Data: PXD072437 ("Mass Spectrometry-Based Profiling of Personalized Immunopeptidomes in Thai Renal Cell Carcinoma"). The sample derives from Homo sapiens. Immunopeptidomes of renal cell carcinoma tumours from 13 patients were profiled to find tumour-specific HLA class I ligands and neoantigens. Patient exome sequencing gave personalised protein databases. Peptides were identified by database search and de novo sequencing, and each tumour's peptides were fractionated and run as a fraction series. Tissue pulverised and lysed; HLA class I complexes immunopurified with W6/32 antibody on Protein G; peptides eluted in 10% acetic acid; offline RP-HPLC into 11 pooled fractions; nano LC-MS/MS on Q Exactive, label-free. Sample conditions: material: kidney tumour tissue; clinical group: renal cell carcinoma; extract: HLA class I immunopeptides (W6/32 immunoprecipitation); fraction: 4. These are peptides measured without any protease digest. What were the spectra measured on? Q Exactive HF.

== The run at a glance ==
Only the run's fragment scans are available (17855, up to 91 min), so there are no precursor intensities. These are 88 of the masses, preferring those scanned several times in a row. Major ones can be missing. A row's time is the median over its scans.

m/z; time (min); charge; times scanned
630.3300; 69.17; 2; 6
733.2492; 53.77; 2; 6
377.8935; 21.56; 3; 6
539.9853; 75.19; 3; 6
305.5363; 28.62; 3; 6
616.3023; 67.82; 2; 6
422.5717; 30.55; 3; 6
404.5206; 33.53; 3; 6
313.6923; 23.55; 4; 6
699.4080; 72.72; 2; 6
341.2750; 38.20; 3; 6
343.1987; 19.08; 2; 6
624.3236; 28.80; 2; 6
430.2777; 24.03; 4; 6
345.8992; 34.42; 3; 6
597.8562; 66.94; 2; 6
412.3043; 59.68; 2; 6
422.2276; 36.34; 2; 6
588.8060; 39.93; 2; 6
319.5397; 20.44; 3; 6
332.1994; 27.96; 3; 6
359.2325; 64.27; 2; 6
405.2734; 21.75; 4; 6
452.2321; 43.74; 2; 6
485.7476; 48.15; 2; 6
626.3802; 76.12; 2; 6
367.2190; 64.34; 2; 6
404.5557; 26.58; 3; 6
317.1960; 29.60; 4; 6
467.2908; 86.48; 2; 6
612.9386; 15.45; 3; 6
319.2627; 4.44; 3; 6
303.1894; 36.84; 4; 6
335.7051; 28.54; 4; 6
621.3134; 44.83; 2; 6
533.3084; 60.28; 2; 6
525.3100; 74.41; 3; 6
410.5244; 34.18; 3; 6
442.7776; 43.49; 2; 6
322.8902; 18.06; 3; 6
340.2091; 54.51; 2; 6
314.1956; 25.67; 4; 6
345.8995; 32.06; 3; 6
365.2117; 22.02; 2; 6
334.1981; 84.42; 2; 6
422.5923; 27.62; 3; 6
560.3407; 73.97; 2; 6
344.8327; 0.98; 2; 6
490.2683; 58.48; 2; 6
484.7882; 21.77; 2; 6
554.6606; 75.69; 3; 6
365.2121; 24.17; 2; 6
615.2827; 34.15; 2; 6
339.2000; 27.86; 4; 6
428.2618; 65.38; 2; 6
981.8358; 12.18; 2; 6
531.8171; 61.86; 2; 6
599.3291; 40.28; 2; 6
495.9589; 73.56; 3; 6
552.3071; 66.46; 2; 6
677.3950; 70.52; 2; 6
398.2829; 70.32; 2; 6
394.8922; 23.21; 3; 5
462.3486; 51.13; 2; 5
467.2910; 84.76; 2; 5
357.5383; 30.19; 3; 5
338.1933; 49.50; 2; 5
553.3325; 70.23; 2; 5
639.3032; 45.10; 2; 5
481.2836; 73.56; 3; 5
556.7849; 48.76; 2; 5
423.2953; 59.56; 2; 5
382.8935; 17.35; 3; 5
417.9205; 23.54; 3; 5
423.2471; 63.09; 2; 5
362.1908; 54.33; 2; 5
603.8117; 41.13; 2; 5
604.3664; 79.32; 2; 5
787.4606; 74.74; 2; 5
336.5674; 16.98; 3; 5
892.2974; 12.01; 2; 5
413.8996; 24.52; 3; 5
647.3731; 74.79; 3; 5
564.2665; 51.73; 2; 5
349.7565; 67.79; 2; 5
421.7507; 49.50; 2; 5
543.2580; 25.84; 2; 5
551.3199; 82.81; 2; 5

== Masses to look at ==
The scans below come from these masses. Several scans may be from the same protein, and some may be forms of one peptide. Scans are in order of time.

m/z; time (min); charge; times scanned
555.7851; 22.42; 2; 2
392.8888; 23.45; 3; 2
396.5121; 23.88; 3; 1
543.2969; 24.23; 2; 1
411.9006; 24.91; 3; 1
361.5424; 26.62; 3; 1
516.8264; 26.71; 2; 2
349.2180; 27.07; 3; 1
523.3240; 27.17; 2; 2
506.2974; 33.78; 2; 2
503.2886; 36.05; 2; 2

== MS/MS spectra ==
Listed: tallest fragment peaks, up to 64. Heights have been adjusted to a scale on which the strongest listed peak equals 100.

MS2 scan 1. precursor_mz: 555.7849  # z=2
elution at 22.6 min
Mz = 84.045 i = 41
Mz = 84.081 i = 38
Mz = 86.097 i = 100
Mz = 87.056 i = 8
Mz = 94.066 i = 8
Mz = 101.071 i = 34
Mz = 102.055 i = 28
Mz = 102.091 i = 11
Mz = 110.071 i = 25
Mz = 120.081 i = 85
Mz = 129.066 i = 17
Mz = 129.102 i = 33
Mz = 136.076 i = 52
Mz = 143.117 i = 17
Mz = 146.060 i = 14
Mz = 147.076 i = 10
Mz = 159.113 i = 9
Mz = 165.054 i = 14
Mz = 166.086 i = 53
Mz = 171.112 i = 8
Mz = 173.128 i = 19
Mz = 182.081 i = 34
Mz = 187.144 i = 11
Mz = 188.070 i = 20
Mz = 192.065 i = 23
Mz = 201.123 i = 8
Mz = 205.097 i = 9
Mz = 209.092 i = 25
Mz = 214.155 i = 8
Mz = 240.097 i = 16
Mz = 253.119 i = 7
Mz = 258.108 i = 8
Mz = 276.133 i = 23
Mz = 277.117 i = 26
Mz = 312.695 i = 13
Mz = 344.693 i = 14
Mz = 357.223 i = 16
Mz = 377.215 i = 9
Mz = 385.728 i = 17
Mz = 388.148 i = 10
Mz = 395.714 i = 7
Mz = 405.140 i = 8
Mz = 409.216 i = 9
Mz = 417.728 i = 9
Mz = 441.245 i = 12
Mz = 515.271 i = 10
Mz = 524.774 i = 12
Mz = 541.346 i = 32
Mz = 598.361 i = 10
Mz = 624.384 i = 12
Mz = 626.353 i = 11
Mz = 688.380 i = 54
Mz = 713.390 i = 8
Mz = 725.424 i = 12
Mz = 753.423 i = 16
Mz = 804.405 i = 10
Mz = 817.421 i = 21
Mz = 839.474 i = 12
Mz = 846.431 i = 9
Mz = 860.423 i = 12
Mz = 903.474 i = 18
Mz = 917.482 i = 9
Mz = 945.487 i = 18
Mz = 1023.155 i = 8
Leading candidate: VTRALM(ox)EQF
Confidence: 99%
Explained peaks:
166.086,y1 +F
201.123,b2 +VT
357.223,b3 +R
541.346,b5 +AL
688.380,b6 +M(ox)
344.693,b6^2+
817.421,b7 +E
409.216,b7^2+
945.487,b8 +Q
276.133,y2-18
277.117,y2-17
624.384,b6-64
753.423,b7-64
173.128,a2
917.482,a8
405.140,int. M(ox)EQ
84.045,immonium E-18
86.097,immonium L/I
101.071,immonium Q
102.055,immonium E
120.081,immonium F

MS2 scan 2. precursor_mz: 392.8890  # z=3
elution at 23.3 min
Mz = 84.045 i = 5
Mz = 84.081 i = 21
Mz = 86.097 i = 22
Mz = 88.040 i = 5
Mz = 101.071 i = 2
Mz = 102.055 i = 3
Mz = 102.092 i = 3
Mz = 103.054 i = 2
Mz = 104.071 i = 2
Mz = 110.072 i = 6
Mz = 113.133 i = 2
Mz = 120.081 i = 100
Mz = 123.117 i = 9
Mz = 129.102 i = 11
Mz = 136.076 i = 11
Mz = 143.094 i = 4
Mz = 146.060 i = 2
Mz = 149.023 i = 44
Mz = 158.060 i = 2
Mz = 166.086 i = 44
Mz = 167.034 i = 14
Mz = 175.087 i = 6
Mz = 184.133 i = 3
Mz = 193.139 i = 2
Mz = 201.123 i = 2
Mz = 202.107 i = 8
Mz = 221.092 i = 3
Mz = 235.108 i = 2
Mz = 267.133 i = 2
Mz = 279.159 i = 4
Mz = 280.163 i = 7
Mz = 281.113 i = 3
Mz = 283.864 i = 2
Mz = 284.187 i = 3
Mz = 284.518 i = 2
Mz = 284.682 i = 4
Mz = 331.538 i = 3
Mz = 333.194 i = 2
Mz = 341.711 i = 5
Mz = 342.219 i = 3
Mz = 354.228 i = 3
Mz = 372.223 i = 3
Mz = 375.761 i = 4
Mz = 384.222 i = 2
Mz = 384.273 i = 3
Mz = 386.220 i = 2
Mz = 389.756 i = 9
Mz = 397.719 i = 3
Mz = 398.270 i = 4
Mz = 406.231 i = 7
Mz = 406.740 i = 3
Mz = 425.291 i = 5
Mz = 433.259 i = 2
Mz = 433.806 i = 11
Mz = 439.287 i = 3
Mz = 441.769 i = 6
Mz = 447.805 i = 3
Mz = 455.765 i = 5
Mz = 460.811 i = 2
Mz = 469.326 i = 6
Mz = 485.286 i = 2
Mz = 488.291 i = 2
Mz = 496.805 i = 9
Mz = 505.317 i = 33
Leading candidate: KLRFHEVTF
Confidence: 98%
Explained peaks:
166.086,y1 +F
267.133,y2 +T
341.711,b5^2+
406.231,b6^2+ +E
455.765,b7^2+ +V
333.194,b5-17^2+
397.719,b6-17^2+
84.045,immonium E-18
84.081,immonium K-17
86.097,immonium L/I
102.055,immonium E
110.072,immonium H
120.081,immonium F
342.219,b5^2+ 13C
406.740,b6^2+ 13C

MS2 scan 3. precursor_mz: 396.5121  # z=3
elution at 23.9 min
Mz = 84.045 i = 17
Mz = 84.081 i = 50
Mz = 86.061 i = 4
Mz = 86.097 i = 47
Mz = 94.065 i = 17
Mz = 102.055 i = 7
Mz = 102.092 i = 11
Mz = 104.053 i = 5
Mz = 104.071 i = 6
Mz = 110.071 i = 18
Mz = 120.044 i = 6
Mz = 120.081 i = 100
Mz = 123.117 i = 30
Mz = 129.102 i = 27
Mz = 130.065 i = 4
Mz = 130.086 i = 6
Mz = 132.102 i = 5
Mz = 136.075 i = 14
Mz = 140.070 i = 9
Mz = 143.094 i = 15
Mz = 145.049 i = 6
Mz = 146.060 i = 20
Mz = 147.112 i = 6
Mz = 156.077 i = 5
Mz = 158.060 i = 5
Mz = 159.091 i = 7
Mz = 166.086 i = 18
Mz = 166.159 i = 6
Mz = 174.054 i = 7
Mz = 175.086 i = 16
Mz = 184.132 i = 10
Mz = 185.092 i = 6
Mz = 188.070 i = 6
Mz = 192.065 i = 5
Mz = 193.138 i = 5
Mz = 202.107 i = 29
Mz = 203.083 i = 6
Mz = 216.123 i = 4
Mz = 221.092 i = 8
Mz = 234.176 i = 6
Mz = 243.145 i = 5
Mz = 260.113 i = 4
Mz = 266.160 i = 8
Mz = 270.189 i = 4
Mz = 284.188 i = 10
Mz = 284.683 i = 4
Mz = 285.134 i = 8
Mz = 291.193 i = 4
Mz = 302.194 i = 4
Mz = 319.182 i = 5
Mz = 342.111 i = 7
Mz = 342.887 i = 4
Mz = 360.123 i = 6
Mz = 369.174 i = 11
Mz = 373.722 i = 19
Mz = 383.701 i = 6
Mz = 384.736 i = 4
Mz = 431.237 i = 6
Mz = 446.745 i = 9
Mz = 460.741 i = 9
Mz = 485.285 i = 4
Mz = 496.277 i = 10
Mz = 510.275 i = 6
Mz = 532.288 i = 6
Leading candidate: ETM(ox)MFTFHK
Confidence: 80%
Could also be: ETMM(ox)FTFHK, 10%
Explained peaks, assuming the first:
147.112,y1 +K
431.237,y3 +FH
216.123,y3^2+
532.288,y4 +T
129.102,y1-18
130.086,y1-17
266.160,y2-18
360.123,b3-18
102.055,a1
84.045,immonium E-18
84.081,immonium K-17
104.053,immonium M
110.071,immonium H
120.081,immonium F

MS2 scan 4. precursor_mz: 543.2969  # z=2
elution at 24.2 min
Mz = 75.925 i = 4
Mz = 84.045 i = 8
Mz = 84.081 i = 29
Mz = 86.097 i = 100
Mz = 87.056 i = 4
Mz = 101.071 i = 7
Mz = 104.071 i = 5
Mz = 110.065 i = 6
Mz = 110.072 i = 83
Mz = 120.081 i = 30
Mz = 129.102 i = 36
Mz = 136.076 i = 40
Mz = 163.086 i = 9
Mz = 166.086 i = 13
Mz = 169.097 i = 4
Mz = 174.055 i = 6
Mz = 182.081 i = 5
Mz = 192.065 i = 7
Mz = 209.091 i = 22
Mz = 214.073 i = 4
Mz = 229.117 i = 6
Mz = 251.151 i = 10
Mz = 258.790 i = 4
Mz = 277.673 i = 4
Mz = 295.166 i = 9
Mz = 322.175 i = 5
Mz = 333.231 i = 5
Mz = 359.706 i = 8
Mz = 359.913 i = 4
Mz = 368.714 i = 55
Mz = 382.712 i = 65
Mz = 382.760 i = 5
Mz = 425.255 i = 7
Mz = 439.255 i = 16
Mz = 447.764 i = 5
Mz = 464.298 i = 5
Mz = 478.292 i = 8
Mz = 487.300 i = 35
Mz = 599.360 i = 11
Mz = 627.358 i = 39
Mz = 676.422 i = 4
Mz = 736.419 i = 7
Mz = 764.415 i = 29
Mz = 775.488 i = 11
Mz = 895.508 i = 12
Leading candidate: KTTQAPHRF
Confidence: 55%
Could also be: PAPSRPASRF, 5%
Explained peaks, assuming the first:
166.086,y1 +F
627.358,b6
764.415,b7 +H
382.712,b7^2+
599.360,a6
736.419,a7
84.045,immonium Q-17
84.081,immonium K-17
101.071,immonium Q
110.072,immonium H
120.081,immonium F

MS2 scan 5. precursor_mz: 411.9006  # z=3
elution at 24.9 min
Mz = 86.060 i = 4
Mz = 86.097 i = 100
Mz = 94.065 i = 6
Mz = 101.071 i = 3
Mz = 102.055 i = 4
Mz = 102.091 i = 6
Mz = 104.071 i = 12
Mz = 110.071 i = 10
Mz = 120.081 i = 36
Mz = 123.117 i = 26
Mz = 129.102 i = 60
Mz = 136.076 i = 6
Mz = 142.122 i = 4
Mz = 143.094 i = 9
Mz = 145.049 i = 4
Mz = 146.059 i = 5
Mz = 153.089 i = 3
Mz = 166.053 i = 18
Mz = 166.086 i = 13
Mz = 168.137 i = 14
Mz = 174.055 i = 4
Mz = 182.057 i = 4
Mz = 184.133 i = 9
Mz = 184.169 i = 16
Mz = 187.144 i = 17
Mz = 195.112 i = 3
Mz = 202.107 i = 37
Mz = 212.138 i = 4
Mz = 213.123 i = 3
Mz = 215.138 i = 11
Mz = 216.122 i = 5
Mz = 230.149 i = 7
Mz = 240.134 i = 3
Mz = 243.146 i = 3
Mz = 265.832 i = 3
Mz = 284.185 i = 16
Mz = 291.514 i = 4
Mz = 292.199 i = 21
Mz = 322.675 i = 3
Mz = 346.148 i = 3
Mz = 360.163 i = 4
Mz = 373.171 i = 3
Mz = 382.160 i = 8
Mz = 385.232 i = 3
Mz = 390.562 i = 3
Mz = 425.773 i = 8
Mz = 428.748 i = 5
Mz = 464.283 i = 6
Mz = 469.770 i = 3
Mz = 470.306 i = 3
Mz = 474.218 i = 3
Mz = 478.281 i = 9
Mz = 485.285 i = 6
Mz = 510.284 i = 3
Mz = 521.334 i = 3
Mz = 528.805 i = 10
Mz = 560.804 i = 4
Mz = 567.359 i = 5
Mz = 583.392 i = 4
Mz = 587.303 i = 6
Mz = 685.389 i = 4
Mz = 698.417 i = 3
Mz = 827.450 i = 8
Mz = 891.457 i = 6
Leading candidate: LTKEDLRVLM(ox)
Confidence: 99%
Explained peaks:
166.053,y1 +M(ox)
891.457,y7
510.284,y8^2+ +K
560.804,y9^2+ +T
215.138,b2 +LT
587.303,b5 +KED
428.748,b7^2+ +LR
478.281,b8^2+ +V
470.306,y4-64
583.392,y5-64
698.417,y6-64
827.450,y7-64
528.805,y9-64^2+
469.770,b8-17^2+
187.144,a2
390.562,parent-64^3+
373.171,int. KED
474.218,int. TKED
86.097,immonium L/I
102.055,immonium E

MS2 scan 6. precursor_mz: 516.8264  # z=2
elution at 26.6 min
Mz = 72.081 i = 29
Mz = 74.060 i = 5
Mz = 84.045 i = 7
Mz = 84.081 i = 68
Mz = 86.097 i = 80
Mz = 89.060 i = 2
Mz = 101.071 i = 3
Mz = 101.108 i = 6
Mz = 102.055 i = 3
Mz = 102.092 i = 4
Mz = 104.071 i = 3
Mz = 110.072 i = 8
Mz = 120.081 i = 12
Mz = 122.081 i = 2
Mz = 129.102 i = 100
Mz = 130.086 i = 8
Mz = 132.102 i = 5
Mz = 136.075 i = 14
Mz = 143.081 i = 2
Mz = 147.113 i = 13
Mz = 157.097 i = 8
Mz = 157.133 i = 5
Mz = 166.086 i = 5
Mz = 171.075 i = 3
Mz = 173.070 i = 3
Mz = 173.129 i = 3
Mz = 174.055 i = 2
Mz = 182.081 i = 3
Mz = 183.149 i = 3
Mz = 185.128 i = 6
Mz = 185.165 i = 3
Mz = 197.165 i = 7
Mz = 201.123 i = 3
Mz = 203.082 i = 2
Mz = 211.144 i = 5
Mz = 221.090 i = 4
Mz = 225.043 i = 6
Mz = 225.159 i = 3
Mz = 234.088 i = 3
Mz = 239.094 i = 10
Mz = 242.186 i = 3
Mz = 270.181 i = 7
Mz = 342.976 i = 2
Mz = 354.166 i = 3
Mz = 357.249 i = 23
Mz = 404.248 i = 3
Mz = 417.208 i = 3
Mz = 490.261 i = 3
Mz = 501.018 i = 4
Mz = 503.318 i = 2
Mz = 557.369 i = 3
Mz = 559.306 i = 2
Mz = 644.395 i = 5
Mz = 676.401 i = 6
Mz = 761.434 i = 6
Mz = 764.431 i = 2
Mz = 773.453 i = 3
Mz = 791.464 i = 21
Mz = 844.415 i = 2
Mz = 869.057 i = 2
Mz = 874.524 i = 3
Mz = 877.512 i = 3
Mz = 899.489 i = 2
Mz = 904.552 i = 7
Leading candidate: KIFSSLPLK
Confidence: 99%
Explained peaks:
147.113,y1 +K
357.249,y3 +PL
557.369,y5 +SL
644.395,y6 +S
791.464,y7 +F
904.552,y8 +I
242.186,b2 +KI
676.401,b6
773.453,b7 +P
129.102,y1-18
130.086,y1-17
270.181,y5-18^2+
225.159,b2-17
101.108,a1
84.081,immonium K-17
86.097,immonium L/I
120.081,immonium F

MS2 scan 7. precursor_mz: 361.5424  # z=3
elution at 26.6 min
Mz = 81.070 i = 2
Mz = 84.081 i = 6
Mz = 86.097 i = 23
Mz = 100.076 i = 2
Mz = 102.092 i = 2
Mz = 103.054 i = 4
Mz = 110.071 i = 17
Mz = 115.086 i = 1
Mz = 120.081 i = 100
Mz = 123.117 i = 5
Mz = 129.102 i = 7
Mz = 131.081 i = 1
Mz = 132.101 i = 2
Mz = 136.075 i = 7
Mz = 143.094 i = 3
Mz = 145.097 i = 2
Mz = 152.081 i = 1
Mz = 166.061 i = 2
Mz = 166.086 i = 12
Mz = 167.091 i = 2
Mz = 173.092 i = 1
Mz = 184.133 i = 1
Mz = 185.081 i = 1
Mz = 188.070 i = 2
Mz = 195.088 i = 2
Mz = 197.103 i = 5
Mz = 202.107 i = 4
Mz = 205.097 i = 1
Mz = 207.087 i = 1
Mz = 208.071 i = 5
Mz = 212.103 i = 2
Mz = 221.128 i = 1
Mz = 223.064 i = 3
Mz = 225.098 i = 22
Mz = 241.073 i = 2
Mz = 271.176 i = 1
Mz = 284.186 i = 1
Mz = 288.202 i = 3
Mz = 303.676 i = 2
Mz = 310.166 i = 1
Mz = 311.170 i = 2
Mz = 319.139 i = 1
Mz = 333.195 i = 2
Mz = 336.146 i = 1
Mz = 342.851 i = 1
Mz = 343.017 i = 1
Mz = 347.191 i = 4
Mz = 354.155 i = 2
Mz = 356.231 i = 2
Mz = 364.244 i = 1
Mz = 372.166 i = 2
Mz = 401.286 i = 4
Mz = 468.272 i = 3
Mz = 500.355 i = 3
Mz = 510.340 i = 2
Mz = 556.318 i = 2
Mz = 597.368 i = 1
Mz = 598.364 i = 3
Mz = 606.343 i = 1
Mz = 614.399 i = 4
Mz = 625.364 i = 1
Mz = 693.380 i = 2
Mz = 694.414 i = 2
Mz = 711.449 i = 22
Leading candidate: FSHPNVIRL
Confidence: 99%
Explained peaks:
132.101,y1 +L
288.202,y2 +R
401.286,y3 +I
500.355,y4 +V
614.399,y5 +N
711.449,y6 +P
356.231,y6^2+
468.272,y8^2+ +SH
372.166,b3 +FSH
271.176,y2-17
597.368,y5-17
354.155,b3-18
197.103,int. SH-28
207.087,int. SH-18
212.103,int. PN
225.098,int. SH
311.170,int. PNV
86.097,immonium L/I
110.071,immonium H
120.081,immonium F

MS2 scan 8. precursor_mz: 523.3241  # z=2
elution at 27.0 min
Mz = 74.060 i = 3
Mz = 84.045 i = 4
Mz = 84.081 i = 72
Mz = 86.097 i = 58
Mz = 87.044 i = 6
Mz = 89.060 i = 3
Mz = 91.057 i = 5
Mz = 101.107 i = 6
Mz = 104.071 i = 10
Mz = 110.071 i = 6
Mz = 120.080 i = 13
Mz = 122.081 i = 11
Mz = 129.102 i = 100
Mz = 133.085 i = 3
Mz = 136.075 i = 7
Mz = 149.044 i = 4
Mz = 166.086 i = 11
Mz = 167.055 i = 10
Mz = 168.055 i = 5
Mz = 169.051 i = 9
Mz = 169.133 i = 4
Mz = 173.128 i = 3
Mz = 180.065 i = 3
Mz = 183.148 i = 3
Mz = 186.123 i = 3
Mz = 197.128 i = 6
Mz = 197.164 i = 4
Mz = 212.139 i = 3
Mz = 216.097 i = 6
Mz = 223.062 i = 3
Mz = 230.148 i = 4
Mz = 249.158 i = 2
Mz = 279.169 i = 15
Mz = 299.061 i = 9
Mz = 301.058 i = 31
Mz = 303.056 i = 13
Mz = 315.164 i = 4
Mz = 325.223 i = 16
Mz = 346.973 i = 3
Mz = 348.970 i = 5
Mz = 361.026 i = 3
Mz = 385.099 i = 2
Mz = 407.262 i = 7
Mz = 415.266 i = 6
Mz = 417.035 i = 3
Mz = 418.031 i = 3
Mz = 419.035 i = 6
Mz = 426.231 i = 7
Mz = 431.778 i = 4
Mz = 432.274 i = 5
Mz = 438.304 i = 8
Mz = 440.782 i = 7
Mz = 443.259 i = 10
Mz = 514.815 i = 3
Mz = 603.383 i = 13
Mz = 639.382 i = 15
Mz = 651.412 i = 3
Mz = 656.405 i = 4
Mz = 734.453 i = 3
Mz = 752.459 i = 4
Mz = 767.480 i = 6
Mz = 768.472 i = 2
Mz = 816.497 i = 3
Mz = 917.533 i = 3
Leading candidate: KTNVPVKLF
Confidence: 99%
Explained peaks:
166.086,y1 +F
279.169,y2 +L
407.262,y3 +K
603.383,y5 +PV
816.497,y7 +NV
917.533,y8 +T
230.148,b2 +KT
443.259,b4 +NV
639.382,b6 +PV
767.480,b7 +K
440.782,b8^2+ +L
212.139,b2-18
426.231,b4-17
431.778,b8-18^2+
432.274,b8-17^2+
101.107,a1
415.266,a4
315.164,int. TNV
325.223,int. PVK
438.304,int. PVKL
74.060,immonium T
84.081,immonium K-17
86.097,immonium L/I
120.080,immonium F
768.472,b7 13C

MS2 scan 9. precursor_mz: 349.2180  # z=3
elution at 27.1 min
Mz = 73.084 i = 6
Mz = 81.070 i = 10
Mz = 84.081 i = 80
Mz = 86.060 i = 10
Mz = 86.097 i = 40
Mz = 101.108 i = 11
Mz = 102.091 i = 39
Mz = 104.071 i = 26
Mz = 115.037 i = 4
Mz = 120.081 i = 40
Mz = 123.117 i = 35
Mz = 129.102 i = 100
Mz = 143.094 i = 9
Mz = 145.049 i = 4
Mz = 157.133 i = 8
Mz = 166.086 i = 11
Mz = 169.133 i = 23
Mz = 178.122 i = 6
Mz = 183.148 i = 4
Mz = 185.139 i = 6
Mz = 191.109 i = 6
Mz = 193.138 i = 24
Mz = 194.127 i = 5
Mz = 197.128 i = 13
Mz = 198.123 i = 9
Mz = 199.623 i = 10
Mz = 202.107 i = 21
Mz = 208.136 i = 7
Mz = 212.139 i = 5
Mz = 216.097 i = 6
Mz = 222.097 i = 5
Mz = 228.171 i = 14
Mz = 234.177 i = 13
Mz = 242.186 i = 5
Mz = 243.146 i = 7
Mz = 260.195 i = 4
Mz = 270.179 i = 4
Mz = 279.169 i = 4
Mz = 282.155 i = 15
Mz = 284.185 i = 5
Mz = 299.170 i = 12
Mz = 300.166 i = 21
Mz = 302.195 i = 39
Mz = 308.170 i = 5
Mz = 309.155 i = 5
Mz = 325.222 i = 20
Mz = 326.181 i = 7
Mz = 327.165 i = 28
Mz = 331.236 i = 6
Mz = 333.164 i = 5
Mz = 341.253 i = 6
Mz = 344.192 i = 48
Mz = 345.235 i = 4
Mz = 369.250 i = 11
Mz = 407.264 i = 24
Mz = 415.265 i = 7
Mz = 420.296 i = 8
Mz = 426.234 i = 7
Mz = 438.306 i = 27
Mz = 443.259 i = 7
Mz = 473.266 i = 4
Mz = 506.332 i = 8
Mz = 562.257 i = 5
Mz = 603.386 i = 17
Same neutral mass as scan 8, at another charge and at about the same time. The peaks in common include scan 8's b4, y1, y2, y3 and y5.
Leading candidate: KTNVPVKLF
Confidence: 99%
Explained peaks:
166.086,y1 +F
279.169,y2 +L
407.264,y3 +K
506.332,y4 +V
603.386,y5 +P
302.195,y5^2+
344.192,b3 +KTN
443.259,b4 +V
212.139,b2-18
326.181,b3-18
327.165,b3-17
426.234,b4-17
101.108,a1
415.265,a4
325.222,int. PVK
341.253,int. VKL
438.306,int. PVKL
84.081,immonium K-17
86.097,immonium L/I
120.081,immonium F

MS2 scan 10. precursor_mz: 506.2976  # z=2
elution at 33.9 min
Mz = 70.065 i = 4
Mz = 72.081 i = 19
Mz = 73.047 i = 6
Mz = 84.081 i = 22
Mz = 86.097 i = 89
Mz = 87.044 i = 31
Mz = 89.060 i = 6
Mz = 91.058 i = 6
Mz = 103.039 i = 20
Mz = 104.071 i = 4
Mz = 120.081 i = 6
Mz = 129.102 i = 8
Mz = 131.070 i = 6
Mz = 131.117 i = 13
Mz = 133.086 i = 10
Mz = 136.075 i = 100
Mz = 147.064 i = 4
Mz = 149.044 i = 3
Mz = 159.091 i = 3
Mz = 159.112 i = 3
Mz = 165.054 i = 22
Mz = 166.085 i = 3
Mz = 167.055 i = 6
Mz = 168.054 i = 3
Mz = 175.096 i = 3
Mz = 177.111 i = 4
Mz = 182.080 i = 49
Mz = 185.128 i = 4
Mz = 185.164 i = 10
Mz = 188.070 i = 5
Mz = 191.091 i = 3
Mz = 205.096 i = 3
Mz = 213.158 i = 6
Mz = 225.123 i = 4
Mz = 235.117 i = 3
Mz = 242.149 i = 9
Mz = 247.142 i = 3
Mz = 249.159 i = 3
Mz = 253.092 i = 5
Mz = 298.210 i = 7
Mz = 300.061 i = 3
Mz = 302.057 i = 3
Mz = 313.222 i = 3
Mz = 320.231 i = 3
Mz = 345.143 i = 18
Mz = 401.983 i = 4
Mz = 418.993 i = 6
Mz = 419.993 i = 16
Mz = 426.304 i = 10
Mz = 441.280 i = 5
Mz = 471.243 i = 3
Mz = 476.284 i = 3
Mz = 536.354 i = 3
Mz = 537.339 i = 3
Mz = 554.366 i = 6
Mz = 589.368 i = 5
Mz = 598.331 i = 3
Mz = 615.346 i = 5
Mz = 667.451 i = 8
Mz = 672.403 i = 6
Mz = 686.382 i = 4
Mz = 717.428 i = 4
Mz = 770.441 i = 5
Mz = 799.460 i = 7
Leading candidate: LQKALLYY
Confidence: 99%
Explained peaks:
182.080,y1 +Y
345.143,y2 +Y
770.441,y6
242.149,b2 +LQ
441.280,b4 +KA
554.366,b5 +L
667.451,b6 +L
225.123,b2-17
536.354,b5-18
537.339,b5-17
185.128,int. AL
298.210,int. ALL
313.222,int. KAL
426.304,int. KALL
84.081,immonium K-17
86.097,immonium L/I
136.075,immonium Y

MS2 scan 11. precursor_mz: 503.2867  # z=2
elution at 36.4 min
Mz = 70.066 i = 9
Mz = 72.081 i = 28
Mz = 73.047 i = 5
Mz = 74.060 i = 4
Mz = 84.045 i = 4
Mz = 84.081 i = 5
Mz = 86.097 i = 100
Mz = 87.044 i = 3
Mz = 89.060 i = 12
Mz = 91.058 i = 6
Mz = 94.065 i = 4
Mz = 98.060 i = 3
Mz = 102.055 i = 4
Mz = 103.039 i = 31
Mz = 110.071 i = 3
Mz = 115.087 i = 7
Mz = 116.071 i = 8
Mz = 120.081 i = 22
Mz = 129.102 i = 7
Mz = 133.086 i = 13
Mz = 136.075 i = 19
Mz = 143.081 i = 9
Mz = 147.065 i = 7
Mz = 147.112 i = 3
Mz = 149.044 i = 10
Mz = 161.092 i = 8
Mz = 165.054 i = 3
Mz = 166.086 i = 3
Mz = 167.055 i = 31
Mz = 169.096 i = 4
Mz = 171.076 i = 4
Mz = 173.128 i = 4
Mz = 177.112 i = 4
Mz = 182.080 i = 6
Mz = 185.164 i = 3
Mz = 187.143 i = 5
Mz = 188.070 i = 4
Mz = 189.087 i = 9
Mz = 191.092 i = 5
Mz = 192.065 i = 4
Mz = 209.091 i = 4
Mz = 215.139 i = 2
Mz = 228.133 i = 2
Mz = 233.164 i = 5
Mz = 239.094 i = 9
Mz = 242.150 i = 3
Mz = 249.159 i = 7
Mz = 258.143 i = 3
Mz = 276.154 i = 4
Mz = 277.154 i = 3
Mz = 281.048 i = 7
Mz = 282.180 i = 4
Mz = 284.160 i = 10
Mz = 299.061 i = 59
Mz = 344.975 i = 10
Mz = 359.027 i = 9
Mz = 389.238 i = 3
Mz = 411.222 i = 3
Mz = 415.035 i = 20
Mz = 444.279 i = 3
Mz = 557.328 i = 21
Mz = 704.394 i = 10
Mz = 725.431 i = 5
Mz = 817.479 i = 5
Leading candidate: STLFPAIEK
Confidence: 99%
Explained peaks:
147.112,y1 +K
276.154,y2 +E
389.238,y3 +I
557.328,y5 +PA
704.394,y6 +F
817.479,y7 +L
189.087,b2 +ST
129.102,y1-18
258.143,y2-18
171.076,b2-18
284.160,b3-18
161.092,a2
282.180,int. PAI
411.222,int. PAIE
70.066,immonium P
74.060,immonium T
84.045,immonium E-18
84.081,immonium K-17
86.097,immonium L/I
102.055,immonium E
120.081,immonium F

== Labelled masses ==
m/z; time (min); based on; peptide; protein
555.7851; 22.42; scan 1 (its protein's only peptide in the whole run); VTRALM(ox)EQF; THNSL2 (rests on one peptide)
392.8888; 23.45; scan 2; KLRFHEVTF; RESF1
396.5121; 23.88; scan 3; ETM(ox)MFTFHK (site uncertain); S100A10
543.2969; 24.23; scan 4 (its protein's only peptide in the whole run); KTTQAPHRF (uncertain); ABI3BP, if the peptide is right (rests on one peptide)
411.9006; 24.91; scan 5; LTKEDLRVLM(ox); S100A10
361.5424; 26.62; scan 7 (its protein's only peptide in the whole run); FSHPNVIRL; MERTK (rests on one peptide)
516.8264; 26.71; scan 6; KIFSSLPLK; RESF1
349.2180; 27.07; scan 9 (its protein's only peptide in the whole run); KTNVPVKLF; RALY (rests on one peptide)
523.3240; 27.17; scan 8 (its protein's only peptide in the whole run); KTNVPVKLF; RALY (rests on one peptide)
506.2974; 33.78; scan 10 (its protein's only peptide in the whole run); LQKALLYY; FAM13A (rests on one peptide)
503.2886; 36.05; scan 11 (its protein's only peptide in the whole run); STLFPAIEK; MDN1 (rests on one peptide)

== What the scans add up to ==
- Scans 2 and 6: 2 peptides of Retroelement silencing factor 1 (RESF1, Q9HCM1). These scans cover residues 911-919 and 1296-1304 of its 1747 residues.
- Scans 3 and 5: 2 peptides of Protein S100-A10 (S100A10, P60903). These scans cover residues 10-18 and 26-35 of its 97 residues.